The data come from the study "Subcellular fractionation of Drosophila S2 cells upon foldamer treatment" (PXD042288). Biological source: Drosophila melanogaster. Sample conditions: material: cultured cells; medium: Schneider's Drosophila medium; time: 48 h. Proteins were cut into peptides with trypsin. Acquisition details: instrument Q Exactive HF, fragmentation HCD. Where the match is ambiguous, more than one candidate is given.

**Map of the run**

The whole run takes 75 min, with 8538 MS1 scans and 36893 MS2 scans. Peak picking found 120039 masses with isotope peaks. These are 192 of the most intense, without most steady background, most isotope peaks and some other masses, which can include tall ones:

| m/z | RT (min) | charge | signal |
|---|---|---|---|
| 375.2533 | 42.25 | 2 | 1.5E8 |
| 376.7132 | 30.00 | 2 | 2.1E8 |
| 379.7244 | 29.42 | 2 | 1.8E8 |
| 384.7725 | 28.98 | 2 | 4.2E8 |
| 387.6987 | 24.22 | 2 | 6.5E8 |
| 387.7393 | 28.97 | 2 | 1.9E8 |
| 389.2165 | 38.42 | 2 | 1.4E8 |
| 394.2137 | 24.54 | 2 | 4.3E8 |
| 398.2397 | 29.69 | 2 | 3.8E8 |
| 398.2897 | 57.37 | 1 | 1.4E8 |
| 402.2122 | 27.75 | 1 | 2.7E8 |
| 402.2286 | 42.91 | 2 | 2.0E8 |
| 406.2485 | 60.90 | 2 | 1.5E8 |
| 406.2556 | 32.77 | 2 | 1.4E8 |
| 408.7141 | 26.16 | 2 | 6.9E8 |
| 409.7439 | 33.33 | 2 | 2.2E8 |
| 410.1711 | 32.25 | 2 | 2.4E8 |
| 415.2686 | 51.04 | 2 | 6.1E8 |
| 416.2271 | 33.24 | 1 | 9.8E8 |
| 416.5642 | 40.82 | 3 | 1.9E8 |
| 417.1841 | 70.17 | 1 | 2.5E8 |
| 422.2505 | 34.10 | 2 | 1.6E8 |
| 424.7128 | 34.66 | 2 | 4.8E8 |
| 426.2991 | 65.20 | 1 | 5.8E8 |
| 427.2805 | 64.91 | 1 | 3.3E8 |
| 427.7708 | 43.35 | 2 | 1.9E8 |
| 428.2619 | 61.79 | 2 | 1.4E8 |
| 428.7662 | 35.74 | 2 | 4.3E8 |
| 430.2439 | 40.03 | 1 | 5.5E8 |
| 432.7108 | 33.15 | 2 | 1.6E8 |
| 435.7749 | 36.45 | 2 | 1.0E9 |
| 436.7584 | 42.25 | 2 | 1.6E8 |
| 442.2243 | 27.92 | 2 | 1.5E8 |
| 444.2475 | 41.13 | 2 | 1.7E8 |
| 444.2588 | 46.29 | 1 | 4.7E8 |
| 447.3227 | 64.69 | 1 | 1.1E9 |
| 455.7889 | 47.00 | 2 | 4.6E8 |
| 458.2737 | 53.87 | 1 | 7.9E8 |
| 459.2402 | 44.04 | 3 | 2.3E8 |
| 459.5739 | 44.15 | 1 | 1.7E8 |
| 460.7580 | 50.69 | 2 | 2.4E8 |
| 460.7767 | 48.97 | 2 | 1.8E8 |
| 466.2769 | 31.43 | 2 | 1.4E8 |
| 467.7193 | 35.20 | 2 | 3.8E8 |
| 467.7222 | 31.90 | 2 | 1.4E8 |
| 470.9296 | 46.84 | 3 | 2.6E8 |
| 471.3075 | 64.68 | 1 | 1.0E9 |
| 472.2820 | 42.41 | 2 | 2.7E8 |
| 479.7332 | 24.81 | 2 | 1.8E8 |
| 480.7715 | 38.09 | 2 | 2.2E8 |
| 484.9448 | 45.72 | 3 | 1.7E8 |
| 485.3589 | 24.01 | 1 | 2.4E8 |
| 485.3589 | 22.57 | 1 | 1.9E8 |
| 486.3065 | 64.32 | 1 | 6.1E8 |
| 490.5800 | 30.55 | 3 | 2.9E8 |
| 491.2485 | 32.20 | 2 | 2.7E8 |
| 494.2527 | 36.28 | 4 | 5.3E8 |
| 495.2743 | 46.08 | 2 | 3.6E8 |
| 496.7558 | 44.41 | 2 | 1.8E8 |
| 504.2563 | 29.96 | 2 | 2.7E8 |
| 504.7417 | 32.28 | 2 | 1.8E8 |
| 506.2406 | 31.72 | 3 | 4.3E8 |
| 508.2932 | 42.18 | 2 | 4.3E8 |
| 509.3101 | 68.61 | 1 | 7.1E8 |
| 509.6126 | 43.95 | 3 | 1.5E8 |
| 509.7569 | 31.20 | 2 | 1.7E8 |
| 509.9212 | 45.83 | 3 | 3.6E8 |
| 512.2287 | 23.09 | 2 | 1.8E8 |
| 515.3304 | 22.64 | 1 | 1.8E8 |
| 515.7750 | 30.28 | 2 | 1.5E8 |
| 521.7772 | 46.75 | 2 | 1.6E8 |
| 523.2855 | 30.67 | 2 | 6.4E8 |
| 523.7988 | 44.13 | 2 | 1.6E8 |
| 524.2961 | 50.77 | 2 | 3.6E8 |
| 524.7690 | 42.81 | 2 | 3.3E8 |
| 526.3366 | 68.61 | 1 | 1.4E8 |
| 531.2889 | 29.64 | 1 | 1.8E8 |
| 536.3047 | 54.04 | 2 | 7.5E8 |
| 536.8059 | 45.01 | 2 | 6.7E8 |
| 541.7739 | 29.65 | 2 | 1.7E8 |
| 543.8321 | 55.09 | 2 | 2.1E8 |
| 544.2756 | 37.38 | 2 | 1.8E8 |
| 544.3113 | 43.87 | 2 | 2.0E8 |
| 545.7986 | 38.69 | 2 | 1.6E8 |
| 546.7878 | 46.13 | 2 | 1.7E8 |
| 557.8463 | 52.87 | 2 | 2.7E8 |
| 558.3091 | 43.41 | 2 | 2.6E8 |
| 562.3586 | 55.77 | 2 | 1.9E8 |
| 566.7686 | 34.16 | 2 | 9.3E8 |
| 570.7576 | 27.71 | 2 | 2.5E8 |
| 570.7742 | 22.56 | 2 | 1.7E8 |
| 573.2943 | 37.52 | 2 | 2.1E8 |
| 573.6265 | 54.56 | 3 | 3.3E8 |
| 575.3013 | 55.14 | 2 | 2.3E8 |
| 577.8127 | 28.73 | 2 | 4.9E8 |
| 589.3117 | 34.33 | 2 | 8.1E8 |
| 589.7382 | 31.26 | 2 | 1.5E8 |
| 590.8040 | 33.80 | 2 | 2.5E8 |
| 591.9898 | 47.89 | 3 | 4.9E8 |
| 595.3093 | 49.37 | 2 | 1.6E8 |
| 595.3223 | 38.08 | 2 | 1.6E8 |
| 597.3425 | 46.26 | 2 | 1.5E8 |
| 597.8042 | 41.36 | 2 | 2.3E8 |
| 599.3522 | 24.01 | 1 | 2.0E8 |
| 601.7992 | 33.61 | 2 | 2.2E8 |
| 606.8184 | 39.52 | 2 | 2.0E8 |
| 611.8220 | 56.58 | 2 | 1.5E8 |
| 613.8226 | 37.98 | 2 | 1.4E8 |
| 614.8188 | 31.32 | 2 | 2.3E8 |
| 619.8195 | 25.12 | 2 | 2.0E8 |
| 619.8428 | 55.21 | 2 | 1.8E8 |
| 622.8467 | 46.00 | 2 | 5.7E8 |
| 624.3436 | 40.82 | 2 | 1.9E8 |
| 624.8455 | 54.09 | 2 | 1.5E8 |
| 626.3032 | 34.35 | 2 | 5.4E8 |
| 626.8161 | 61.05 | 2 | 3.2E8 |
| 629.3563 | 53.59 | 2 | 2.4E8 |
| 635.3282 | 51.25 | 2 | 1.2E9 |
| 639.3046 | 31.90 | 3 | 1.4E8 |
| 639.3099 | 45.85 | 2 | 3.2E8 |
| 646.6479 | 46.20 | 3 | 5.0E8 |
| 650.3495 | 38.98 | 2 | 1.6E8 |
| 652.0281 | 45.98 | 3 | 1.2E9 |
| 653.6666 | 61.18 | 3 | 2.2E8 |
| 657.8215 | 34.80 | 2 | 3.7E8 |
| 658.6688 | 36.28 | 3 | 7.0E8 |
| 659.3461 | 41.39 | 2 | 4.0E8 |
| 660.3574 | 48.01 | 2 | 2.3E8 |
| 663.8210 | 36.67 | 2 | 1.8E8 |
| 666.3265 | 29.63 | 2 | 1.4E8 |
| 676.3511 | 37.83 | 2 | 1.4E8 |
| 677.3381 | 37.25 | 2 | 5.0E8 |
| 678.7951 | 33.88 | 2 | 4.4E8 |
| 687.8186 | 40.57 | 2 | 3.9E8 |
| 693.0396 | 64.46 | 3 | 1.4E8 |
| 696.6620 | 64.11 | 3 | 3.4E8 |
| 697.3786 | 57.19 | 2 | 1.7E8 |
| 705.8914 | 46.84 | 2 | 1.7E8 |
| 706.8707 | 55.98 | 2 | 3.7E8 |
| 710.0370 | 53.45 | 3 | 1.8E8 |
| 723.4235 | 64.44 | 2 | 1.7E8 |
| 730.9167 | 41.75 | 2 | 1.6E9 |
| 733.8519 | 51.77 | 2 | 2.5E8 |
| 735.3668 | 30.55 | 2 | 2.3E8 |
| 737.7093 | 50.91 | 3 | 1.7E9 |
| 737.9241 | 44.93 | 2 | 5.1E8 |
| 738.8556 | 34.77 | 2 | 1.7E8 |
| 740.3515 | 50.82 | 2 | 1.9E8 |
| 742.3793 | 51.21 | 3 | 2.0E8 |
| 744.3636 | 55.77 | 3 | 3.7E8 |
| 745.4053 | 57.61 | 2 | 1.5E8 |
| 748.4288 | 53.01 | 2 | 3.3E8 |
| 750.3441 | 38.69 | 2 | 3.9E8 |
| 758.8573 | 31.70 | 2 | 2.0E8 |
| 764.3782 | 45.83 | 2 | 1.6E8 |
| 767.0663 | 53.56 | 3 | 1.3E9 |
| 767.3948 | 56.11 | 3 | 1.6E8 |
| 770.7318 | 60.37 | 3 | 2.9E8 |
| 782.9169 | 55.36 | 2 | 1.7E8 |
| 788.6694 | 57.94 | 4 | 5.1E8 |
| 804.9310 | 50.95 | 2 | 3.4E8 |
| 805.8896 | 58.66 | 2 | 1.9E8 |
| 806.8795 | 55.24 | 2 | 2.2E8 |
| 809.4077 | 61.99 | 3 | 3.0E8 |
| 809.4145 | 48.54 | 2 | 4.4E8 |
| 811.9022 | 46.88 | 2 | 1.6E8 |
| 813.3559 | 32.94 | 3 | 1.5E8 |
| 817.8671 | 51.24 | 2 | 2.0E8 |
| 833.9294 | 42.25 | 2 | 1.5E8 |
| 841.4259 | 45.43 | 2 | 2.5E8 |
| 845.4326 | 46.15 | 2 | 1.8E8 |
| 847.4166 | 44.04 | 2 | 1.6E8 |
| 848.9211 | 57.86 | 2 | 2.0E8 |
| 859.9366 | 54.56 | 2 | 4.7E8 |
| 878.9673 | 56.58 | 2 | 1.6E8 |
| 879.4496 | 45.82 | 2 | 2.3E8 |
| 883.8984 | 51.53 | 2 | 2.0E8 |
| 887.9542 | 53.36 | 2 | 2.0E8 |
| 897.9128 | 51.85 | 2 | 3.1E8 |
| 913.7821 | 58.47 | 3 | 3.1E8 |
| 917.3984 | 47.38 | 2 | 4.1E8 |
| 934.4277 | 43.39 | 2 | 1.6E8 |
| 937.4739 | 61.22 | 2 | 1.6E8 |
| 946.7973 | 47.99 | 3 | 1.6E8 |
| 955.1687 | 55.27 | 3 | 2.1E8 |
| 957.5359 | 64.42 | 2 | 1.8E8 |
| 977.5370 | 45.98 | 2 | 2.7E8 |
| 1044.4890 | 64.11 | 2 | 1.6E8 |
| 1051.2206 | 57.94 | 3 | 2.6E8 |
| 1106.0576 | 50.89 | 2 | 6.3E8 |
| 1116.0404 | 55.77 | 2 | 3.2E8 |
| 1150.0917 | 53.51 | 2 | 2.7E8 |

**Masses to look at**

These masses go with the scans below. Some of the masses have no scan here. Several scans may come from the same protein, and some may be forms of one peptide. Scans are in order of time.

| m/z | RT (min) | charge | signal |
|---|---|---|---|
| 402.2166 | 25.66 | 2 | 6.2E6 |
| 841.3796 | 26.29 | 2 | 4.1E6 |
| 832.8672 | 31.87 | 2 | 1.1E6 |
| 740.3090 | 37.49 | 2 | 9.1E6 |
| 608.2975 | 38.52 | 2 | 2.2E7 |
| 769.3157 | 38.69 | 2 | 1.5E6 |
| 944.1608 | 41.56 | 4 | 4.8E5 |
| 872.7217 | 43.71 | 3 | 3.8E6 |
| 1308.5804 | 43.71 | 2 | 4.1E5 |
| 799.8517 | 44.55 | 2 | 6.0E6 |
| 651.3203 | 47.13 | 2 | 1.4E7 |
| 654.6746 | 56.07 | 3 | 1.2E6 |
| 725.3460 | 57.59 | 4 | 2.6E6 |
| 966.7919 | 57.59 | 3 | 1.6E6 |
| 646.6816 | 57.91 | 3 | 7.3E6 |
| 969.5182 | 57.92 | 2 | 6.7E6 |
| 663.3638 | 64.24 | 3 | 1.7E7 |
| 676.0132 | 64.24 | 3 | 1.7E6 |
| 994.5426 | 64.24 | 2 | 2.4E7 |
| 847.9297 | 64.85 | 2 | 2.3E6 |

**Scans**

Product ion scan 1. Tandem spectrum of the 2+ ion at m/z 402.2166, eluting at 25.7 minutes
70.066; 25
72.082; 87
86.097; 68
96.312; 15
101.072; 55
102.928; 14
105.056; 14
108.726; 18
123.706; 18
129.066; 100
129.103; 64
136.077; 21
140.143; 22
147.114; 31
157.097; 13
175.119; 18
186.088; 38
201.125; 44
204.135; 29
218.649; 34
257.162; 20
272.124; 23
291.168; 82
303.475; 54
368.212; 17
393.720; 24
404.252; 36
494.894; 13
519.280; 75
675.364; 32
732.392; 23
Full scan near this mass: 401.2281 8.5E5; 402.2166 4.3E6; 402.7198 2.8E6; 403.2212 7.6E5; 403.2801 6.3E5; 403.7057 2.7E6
Candidate: AGGVDISGK
Conf.: 99%
Source protein: E1 ubiquitin-activating enzyme (Uba1, Q8T0L3)
Annotation: 147.114 (y1); 204.135 (y2); 291.168 (y3); 404.252 (y4); 519.280 (y5); 675.364 (y7); 732.392 (y8); 129.066 (b2); 186.088 (b3); 129.103 (y1-H2O); 101.072 (a2); 157.097 (int. GV); 201.125 (int. IS); 272.124 (int. GVD); 72.082 (Imm-V); 86.097 (Imm-L/I)

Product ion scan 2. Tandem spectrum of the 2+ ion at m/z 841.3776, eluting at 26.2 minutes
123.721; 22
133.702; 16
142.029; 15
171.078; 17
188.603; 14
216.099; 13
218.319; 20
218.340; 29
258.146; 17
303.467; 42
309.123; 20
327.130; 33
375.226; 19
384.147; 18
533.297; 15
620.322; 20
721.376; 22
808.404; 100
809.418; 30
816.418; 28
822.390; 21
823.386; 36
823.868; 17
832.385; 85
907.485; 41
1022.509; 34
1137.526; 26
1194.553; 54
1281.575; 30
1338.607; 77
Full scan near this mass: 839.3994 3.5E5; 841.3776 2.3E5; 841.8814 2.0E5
Candidate: QSQGSGDDVSTSSAVEK
Conf.: 99%
Source protein: E1 ubiquitin-activating enzyme (Uba1, Q8T0L3)
Annotation: 375.226 (y3); 533.297 (y5); 620.322 (y6); 721.376 (y7); 808.404 (y8); 907.485 (y9); 1022.509 (y10); 1137.526 (y11); 1194.553 (y12); 1281.575 (y13); 1338.607 (y14); 216.099 (b2); 258.146 (y2-H2O); 327.130 (b3-NH3); 384.147 (b4-NH3); 832.385 (parent-H2O++)

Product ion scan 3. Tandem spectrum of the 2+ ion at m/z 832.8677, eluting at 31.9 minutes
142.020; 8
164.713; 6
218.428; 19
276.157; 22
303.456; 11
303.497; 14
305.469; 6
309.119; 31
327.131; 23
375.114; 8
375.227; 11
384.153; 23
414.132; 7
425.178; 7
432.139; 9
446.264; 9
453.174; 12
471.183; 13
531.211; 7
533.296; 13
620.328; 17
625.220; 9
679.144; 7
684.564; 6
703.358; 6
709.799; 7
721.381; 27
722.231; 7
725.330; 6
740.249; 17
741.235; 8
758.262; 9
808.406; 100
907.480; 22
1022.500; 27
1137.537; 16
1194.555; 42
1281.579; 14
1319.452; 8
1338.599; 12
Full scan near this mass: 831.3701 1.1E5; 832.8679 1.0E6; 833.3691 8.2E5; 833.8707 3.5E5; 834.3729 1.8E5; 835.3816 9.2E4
Compared with scan 2, the neutral mass is about 17.02 Da lighter. The peaks in common include that scan's y7, y8, y9, y10, y11, y12, y13 and y14.
Candidate: [-17.0265]-QSQGSGDDVSTSSAVEK
Conf.: 99%
Source protein: E1 ubiquitin-activating enzyme (Uba1, Q8T0L3)
Annotation: 276.157 (y2); 375.227 (y3); 446.264 (y4); 533.296 (y5); 620.328 (y6); 721.381 (y7); 808.406 (y8); 907.480 (y9); 1022.500 (y10); 1137.537 (y11); 1194.555 (y12); 1281.579 (y13); 1338.599 (y14); 327.131 (b3); 384.153 (b4); 471.183 (b5); 758.262 (b8); 703.358 (y7-H2O); 725.330 (y15-NH3++); 309.119 (b3-H2O); 453.174 (b5-H2O); 625.220 (b7-H2O); 740.249 (b8-H2O); 741.235 (b8-NH3); 375.114 (int. SGDD)

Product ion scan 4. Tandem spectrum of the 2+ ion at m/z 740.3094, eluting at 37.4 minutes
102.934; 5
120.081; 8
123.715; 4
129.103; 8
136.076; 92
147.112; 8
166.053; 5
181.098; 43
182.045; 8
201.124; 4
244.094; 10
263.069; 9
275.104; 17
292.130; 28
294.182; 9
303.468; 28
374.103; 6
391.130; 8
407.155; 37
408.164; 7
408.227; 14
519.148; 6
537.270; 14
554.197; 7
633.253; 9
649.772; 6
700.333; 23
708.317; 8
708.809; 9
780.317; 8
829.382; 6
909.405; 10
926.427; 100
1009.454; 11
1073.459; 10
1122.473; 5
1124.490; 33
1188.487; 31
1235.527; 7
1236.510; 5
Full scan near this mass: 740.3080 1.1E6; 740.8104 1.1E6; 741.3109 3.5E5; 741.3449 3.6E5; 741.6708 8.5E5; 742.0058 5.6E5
Candidate: YQDM[+15.9949]PEYENFK
Conf.: 99%
Source protein: Protein transport protein SEC23 (Sec23, A0A0B4K5Z8)
Annotation: 147.112 (y1); 294.182 (y2); 408.227 (y3); 537.270 (y4); 700.333 (y5); 829.382 (y6); 926.427 (y7); 1073.459 (y8); 1188.487 (y9); 292.130 (b2); 407.155 (b3); 554.197 (b4); 129.103 (y1-H2O); 909.405 (y7-NH3); 1124.490 (y9-CH4SO); 649.772 (y10-H2O++); 275.104 (b2-NH3); 244.094 (int. QD); 263.069 (int. DM[+15.9949]); 391.130 (int. QDM[+15.9949]); 633.253 (int. PEYEN); 780.317 (int. PEYENF); 120.081 (Imm-F); 136.076 (Imm-Y)

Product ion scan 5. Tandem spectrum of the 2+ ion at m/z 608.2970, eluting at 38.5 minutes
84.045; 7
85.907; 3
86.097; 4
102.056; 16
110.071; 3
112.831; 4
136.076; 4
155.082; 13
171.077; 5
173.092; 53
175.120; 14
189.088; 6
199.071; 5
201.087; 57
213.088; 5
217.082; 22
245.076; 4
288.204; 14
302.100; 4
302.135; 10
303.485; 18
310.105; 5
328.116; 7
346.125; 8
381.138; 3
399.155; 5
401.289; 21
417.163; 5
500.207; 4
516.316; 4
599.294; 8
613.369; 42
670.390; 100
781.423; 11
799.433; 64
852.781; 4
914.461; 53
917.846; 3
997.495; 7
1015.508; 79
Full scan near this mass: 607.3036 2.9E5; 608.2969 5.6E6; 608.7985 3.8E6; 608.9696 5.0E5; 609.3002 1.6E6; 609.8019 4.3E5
Candidate: AETDEGPDILR
Conf.: 99%
Source protein: Protein transport protein SEC23 (Sec23, A0A0B4K5Z8)
Annotation: 175.120 (y1); 288.204 (y2); 401.289 (y3); 516.316 (y4); 613.369 (y5); 670.390 (y6); 799.433 (y7); 914.461 (y8); 1015.508 (y9); 201.087 (b2); 302.135 (b3); 417.163 (b4); 781.423 (y7-H2O); 997.495 (y9-H2O); 399.155 (b4-H2O); 173.092 (a2); 599.294 (parent-H2O++); 155.082 (int. GP); 189.088 (int. TD-CO); 199.071 (int. TD-H2O); 213.088 (int. PD); 217.082 (int. TD); 245.076 (int. DE); 302.100 (int. DEG); 328.116 (int. ETD-H2O); 346.125 (int. ETD); 84.045 (Imm-E-H2O); 86.097 (Imm-L/I); 102.056 (Imm-E)

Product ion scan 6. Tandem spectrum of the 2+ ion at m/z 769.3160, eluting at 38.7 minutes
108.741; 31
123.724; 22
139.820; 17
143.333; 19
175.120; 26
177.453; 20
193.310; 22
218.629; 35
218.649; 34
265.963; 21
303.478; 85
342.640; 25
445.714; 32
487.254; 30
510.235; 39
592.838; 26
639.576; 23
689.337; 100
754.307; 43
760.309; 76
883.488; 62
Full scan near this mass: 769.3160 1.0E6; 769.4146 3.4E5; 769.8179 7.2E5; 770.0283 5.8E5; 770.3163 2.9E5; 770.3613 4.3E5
Candidate: no peptide assigned

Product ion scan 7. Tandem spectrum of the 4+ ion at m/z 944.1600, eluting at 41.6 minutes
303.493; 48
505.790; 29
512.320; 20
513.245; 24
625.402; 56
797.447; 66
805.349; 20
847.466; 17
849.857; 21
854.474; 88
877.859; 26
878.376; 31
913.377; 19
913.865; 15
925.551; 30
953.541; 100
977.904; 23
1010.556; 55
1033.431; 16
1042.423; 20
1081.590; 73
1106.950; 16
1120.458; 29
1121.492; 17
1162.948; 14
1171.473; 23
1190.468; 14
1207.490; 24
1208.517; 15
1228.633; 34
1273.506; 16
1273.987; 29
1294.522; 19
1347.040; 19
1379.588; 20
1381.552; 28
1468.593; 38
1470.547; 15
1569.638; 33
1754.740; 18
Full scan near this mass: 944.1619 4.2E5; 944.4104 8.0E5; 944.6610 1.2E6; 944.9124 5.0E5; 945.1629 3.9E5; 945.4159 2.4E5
Candidate: RLELLGDGVGAM[+15.9949]GM[+15.9949]EEEEAGGATSSSSSNNYENHDK
Conf.: 99%
Source protein: E1 ubiquitin-activating enzyme (Uba1, Q8T0L3)
Annotation: 513.245 (y4); 805.349 (y6); 1033.431 (y8); 1120.458 (y9); 1207.490 (y10); 1294.522 (y11); 1381.552 (y12); 1468.593 (y13); 1569.638 (y14); 1754.740 (y17); 877.859 (y17++); 913.377 (y18++); 977.904 (y19++); 1042.423 (y20++); 1106.950 (y21++); 1171.473 (y22++); 1273.506 (y24++); 1347.040 (y25++); 512.320 (b4); 625.402 (b5); 797.447 (b7); 854.474 (b8); 953.541 (b9); 1010.556 (b10); 505.790 (b10++); 1081.590 (b11); 1228.633 (b12); 1190.468 (y10-NH3); 1162.948 (y22-NH3++); 925.551 (a9)

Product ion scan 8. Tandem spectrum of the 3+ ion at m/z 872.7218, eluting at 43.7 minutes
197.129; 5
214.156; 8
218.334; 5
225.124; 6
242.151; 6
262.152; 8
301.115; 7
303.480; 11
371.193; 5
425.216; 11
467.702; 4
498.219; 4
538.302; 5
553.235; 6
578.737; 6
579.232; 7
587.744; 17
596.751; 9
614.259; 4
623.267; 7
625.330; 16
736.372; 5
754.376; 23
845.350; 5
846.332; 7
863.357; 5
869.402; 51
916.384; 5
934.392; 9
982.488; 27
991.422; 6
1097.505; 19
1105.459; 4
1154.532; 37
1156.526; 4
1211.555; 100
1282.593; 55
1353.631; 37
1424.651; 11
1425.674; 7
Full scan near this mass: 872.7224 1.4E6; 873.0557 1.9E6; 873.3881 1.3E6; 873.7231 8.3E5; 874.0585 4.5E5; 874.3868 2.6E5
Candidate: QLEGSSNM[+15.9949]AGNSAAAGGDIDESLYSR
Conf.: 99%
Source protein: E1 ubiquitin-activating enzyme (Uba1, Q8T0L3)
Annotation: 262.152 (y2); 425.216 (y3); 538.302 (y4); 625.330 (y5); 754.376 (y6); 869.402 (y7); 982.488 (y8); 1097.505 (y9); 1154.532 (y10); 1211.555 (y11); 1282.593 (y12); 1353.631 (y13); 242.151 (b2); 371.193 (b3); 863.357 (b8); 934.392 (b9); 991.422 (b10); 1105.459 (b11); 736.372 (y6-H2O); 225.124 (b2-NH3); 498.219 (b5-NH3); 845.350 (b8-H2O); 846.332 (b8-NH3); 916.384 (b9-H2O); 214.156 (a2); 301.115 (int. AGGD)

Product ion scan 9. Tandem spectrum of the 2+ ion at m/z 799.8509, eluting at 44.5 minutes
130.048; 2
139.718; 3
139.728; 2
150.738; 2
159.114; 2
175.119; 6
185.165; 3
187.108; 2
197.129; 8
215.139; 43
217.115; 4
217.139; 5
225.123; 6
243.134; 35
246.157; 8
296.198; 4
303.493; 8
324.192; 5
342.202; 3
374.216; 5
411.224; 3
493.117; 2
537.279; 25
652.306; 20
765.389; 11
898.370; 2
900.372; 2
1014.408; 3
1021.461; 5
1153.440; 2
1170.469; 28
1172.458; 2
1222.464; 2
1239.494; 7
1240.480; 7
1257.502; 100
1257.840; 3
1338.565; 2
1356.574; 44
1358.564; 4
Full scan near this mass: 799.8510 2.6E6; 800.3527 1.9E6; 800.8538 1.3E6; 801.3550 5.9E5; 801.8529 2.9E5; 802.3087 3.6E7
Candidate: no peptide assigned

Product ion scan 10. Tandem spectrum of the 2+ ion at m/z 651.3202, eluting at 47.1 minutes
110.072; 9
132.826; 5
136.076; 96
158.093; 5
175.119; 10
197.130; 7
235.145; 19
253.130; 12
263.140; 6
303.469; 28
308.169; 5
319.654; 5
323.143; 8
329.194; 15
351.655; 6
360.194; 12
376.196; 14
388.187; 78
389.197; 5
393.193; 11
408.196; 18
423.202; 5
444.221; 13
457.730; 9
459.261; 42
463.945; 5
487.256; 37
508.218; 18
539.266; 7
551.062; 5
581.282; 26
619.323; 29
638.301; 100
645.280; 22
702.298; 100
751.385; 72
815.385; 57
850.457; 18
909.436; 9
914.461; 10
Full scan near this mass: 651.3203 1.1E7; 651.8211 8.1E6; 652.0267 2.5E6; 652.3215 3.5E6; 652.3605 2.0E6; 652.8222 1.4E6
Candidate: [-17.0265]-QLYVLGHDAM[+15.9949]R
Conf.: 99%
Source protein: E1 ubiquitin-activating enzyme (Uba1, Q8T0L3)
Annotation: 175.119 (y1); 393.193 (y3); 508.218 (y4); 645.280 (y5); 323.143 (y5++); 702.298 (y6); 351.655 (y6++); 815.385 (y7); 408.196 (y7++); 914.461 (y8); 457.730 (y8++); 539.266 (y9++); 388.187 (b3); 487.256 (b4); 158.093 (y1-NH3); 329.194 (y3-CH4SO); 444.221 (y4-CH4SO); 581.282 (y5-CH4SO); 638.301 (y6-CH4SO); 319.654 (y6-CH4SO++); 751.385 (y7-CH4SO); 376.196 (y7-CH4SO++); 850.457 (y8-CH4SO); 389.197 (b7-NH3++); 197.130 (a2); 360.194 (a3); 459.261 (a4); 619.323 (parent-CH4SO++); 235.145 (int. YV-CO); 263.140 (int. YV); 423.202 (int. LGHD); 110.072 (Imm-H); 136.076 (Imm-Y)

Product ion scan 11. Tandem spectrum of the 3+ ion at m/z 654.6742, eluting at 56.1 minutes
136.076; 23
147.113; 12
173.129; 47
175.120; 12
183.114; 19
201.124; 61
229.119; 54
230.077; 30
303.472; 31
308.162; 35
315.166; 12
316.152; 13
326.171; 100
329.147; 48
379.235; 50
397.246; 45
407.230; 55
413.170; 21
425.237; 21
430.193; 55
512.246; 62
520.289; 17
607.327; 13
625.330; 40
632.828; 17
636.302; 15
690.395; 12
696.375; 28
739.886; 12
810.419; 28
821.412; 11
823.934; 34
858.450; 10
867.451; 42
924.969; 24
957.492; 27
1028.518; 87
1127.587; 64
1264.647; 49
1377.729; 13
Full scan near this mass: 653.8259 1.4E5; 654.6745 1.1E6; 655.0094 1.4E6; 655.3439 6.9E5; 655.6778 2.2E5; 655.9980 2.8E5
Candidate: LDSPATLHVAFNALSSYR
Conf.: 99%
Source protein: a variant or close relative of E1 ubiquitin-activating enzyme (Uba1, Q8T0L3)
Annotation: 175.120 (y1); 512.246 (y4); 625.330 (y5); 696.375 (y6); 810.419 (y7); 957.492 (y8); 1028.518 (y9); 1127.587 (y10); 1264.647 (y11); 632.828 (y11++); 1377.729 (y12); 739.886 (y13++); 823.934 (y15++); 867.451 (y16++); 924.969 (y17++); 229.119 (b2); 316.152 (b3); 607.327 (y5-H2O); 858.450 (y16-H2O++); 201.124 (a2); 520.289 (int. PATLH); 136.076 (Imm-Y)

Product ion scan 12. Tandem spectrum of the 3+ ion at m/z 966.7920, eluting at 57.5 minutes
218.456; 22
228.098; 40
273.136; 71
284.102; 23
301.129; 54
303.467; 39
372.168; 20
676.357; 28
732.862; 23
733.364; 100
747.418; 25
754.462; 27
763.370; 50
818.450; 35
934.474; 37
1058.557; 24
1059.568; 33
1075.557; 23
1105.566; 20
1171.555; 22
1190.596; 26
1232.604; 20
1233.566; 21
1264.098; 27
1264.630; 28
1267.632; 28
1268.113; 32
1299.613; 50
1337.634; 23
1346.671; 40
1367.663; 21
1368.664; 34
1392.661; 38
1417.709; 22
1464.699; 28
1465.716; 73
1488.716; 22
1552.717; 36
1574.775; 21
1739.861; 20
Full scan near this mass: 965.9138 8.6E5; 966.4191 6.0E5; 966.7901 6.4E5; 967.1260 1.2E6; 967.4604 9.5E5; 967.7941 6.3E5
Candidate: NWADATSNVHHISAGFDQEAAAVLM[+15.9949]AR
Conf.: 90%
Source protein: Protein transport protein SEC23 (Sec23, A0A0B4K5Z8)
Annotation: 747.418 (y7); 818.450 (y8); 1075.557 (y10); 1190.596 (y11); 1337.634 (y12); 1465.716 (y14); 733.364 (y14++); 1552.717 (y15); 1264.098 (y24++); 1299.613 (y25++); 1392.661 (y26++); 301.129 (b2); 372.168 (b3); 754.462 (y8-CH4SO); 284.102 (b2-NH3); 273.136 (a2)

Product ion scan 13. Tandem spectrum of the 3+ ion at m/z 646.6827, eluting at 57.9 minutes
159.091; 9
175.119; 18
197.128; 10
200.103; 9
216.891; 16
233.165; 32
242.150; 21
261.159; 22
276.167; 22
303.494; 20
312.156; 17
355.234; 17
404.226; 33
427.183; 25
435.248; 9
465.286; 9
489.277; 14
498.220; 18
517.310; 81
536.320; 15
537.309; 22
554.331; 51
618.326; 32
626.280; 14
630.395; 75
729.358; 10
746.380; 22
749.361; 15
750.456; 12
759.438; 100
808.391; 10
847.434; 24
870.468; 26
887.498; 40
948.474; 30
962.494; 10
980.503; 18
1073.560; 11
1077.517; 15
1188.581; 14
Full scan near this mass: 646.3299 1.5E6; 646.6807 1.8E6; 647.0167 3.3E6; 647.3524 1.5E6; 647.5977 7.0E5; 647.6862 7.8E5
Candidate: QLLQAPVDDAQEILQTR
Conf.: 99%
Source protein: Protein transport protein SEC23 (Sec23, A0A0B4K5Z8)
Annotation: 175.119 (y1); 276.167 (y2); 404.226 (y3); 517.310 (y4); 630.395 (y5); 759.438 (y6); 887.498 (y7); 1073.560 (y9); 1188.581 (y10); 242.150 (b2); 355.234 (b3); 554.331 (b5); 750.456 (b7); 980.503 (b9); 870.468 (y7-NH3); 435.248 (y7-H2O++); 465.286 (b4-H2O); 536.320 (b5-H2O); 537.309 (b5-NH3); 962.494 (b9-H2O); 197.128 (int. PV); 200.103 (int. QA); 312.156 (int. PVD); 427.183 (int. PVDD); 498.220 (int. PVDDA); 626.280 (int. PVDDAQ)

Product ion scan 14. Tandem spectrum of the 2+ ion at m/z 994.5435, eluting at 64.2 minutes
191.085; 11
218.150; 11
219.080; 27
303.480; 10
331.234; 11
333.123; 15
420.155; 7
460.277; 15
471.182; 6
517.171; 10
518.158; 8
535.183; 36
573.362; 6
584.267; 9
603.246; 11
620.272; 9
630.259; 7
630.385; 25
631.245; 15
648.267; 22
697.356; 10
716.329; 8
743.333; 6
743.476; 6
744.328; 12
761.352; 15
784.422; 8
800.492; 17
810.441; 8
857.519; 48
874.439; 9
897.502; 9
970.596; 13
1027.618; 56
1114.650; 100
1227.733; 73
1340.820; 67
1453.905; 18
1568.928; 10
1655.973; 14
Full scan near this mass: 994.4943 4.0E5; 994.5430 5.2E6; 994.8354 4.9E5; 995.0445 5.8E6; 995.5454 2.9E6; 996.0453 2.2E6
Candidate: M[+15.9949]ANSDILLSGLGGLGLEIAK
Conf.: 99%
Source protein: E1 ubiquitin-activating enzyme (Uba1, Q8T0L3)
Annotation: 218.150 (y2); 331.234 (y3); 460.277 (y4); 573.362 (y5); 630.385 (y6); 800.492 (y8); 857.519 (y9); 970.596 (y10); 1027.618 (y11); 1114.650 (y12); 1227.733 (y13); 1340.820 (y14); 1453.905 (y15); 1568.928 (y16); 1655.973 (y17); 219.080 (b2); 333.123 (b3); 420.155 (b4); 535.183 (b5); 648.267 (b6); 761.352 (b7); 874.439 (b8); 471.182 (b5-CH4SO); 517.171 (b5-H2O); 518.158 (b5-NH3); 584.267 (b6-CH4SO); 630.259 (b6-H2O); 631.245 (b6-NH3); 697.356 (b7-CH4SO); 744.328 (b7-NH3); 810.441 (b8-CH4SO); 191.085 (a2); 620.272 (a6)

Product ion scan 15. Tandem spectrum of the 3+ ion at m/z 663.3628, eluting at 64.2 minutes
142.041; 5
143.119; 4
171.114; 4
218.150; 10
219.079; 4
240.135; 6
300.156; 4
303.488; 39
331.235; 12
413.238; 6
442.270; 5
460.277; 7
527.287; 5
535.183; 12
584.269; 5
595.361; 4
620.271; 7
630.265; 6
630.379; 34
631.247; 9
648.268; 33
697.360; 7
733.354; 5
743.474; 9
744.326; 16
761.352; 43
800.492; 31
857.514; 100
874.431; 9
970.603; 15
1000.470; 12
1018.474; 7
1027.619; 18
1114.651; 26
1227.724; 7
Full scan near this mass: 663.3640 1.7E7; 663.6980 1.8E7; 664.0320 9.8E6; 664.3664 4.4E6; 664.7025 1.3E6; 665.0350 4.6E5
The same neutral mass as scan 14, at another charge and at about the same time. The peaks in common include scan 14's y4, y6, y8, y9, y10, y11, y12 and y13.
Candidate: M[+15.9949]ANSDILLSGLGGLGLEIAK
Conf.: 99%
Source protein: E1 ubiquitin-activating enzyme (Uba1, Q8T0L3)
Annotation: 218.150 (y2); 331.235 (y3); 460.277 (y4); 630.379 (y6); 743.474 (y7); 800.492 (y8); 857.514 (y9); 970.603 (y10); 1027.619 (y11); 1114.651 (y12); 1227.724 (y13); 219.079 (b2); 535.183 (b5); 648.268 (b6); 761.352 (b7); 874.431 (b8); 1018.474 (b10); 442.270 (y4-H2O); 584.269 (b6-CH4SO); 630.265 (b6-H2O); 631.247 (b6-NH3); 744.326 (b7-NH3); 1000.470 (b10-H2O); 620.271 (a6); 733.354 (a7); 143.119 (int. GL-CO); 171.114 (int. GL); 300.156 (int. GLE); 413.238 (int. LGLE)

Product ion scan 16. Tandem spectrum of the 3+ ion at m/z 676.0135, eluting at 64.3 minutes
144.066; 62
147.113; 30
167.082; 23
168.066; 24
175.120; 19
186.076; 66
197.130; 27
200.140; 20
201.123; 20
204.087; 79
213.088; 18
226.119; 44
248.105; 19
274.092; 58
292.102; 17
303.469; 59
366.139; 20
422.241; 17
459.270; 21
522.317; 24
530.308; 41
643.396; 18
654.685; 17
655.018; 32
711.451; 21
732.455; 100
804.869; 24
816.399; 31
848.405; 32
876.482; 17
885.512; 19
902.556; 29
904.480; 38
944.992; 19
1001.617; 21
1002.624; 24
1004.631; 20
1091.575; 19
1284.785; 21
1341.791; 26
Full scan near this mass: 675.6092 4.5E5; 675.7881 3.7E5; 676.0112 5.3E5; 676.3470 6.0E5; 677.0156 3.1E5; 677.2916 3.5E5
Candidate: unassigned

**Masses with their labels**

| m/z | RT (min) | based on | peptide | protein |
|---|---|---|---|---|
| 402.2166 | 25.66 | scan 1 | AGGVDISGK | Uba1 |
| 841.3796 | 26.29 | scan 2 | QSQGSGDDVSTSSAVEK | Uba1 |
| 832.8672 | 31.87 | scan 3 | [-17.0265]-QSQGSGDDVSTSSAVEK | Uba1 |
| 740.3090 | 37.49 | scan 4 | YQDM[+15.9949]PEYENFK | Sec23 |
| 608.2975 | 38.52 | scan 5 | AETDEGPDILR | Sec23 |
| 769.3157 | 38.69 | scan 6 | unlabelled | - |
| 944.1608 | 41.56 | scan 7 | RLELLGDGVGAM[+15.9949]GM[+15.9949]EEEEAGGATSSSSSNNYENHDK | Uba1 |
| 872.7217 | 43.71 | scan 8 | QLEGSSNM[+15.9949]AGNSAAAGGDIDESLYSR | Uba1 |
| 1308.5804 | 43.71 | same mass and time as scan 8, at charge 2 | QLEGSSNM[+15.9949]AGNSAAAGGDIDESLYSR | Uba1 |
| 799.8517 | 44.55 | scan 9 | unlabelled | - |
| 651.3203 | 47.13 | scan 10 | [-17.0265]-QLYVLGHDAM[+15.9949]R | Uba1 |
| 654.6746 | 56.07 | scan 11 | LDSPATLHVAFNALSSYR | a variant or close relative of Uba1 |
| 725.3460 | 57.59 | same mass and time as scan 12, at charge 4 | NWADATSNVHHISAGFDQEAAAVLM[+15.9949]AR | Sec23 |
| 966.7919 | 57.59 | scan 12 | NWADATSNVHHISAGFDQEAAAVLM[+15.9949]AR | Sec23 |
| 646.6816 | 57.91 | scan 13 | QLLQAPVDDAQEILQTR | Sec23 |
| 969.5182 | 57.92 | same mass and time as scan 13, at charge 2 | QLLQAPVDDAQEILQTR | Sec23 |
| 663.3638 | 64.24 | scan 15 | M[+15.9949]ANSDILLSGLGGLGLEIAK | Uba1 |
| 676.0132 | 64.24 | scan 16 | unlabelled | - |
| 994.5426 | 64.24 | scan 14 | M[+15.9949]ANSDILLSGLGGLGLEIAK | Uba1 |
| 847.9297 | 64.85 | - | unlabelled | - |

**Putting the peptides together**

- Scans 1, 2, 3, 7, 8, 10, 11, 14 and 15: 7 peptides of E1 ubiquitin-activating enzyme (Uba1, Q8T0L3) or of its close relatives.
- Scans 4, 5, 12 and 13: 4 peptides of Protein transport protein SEC23 (Sec23, A0A0B4K5Z8). These scans cover residues 510-536, 542-552 and 680-707 of its 781 residues.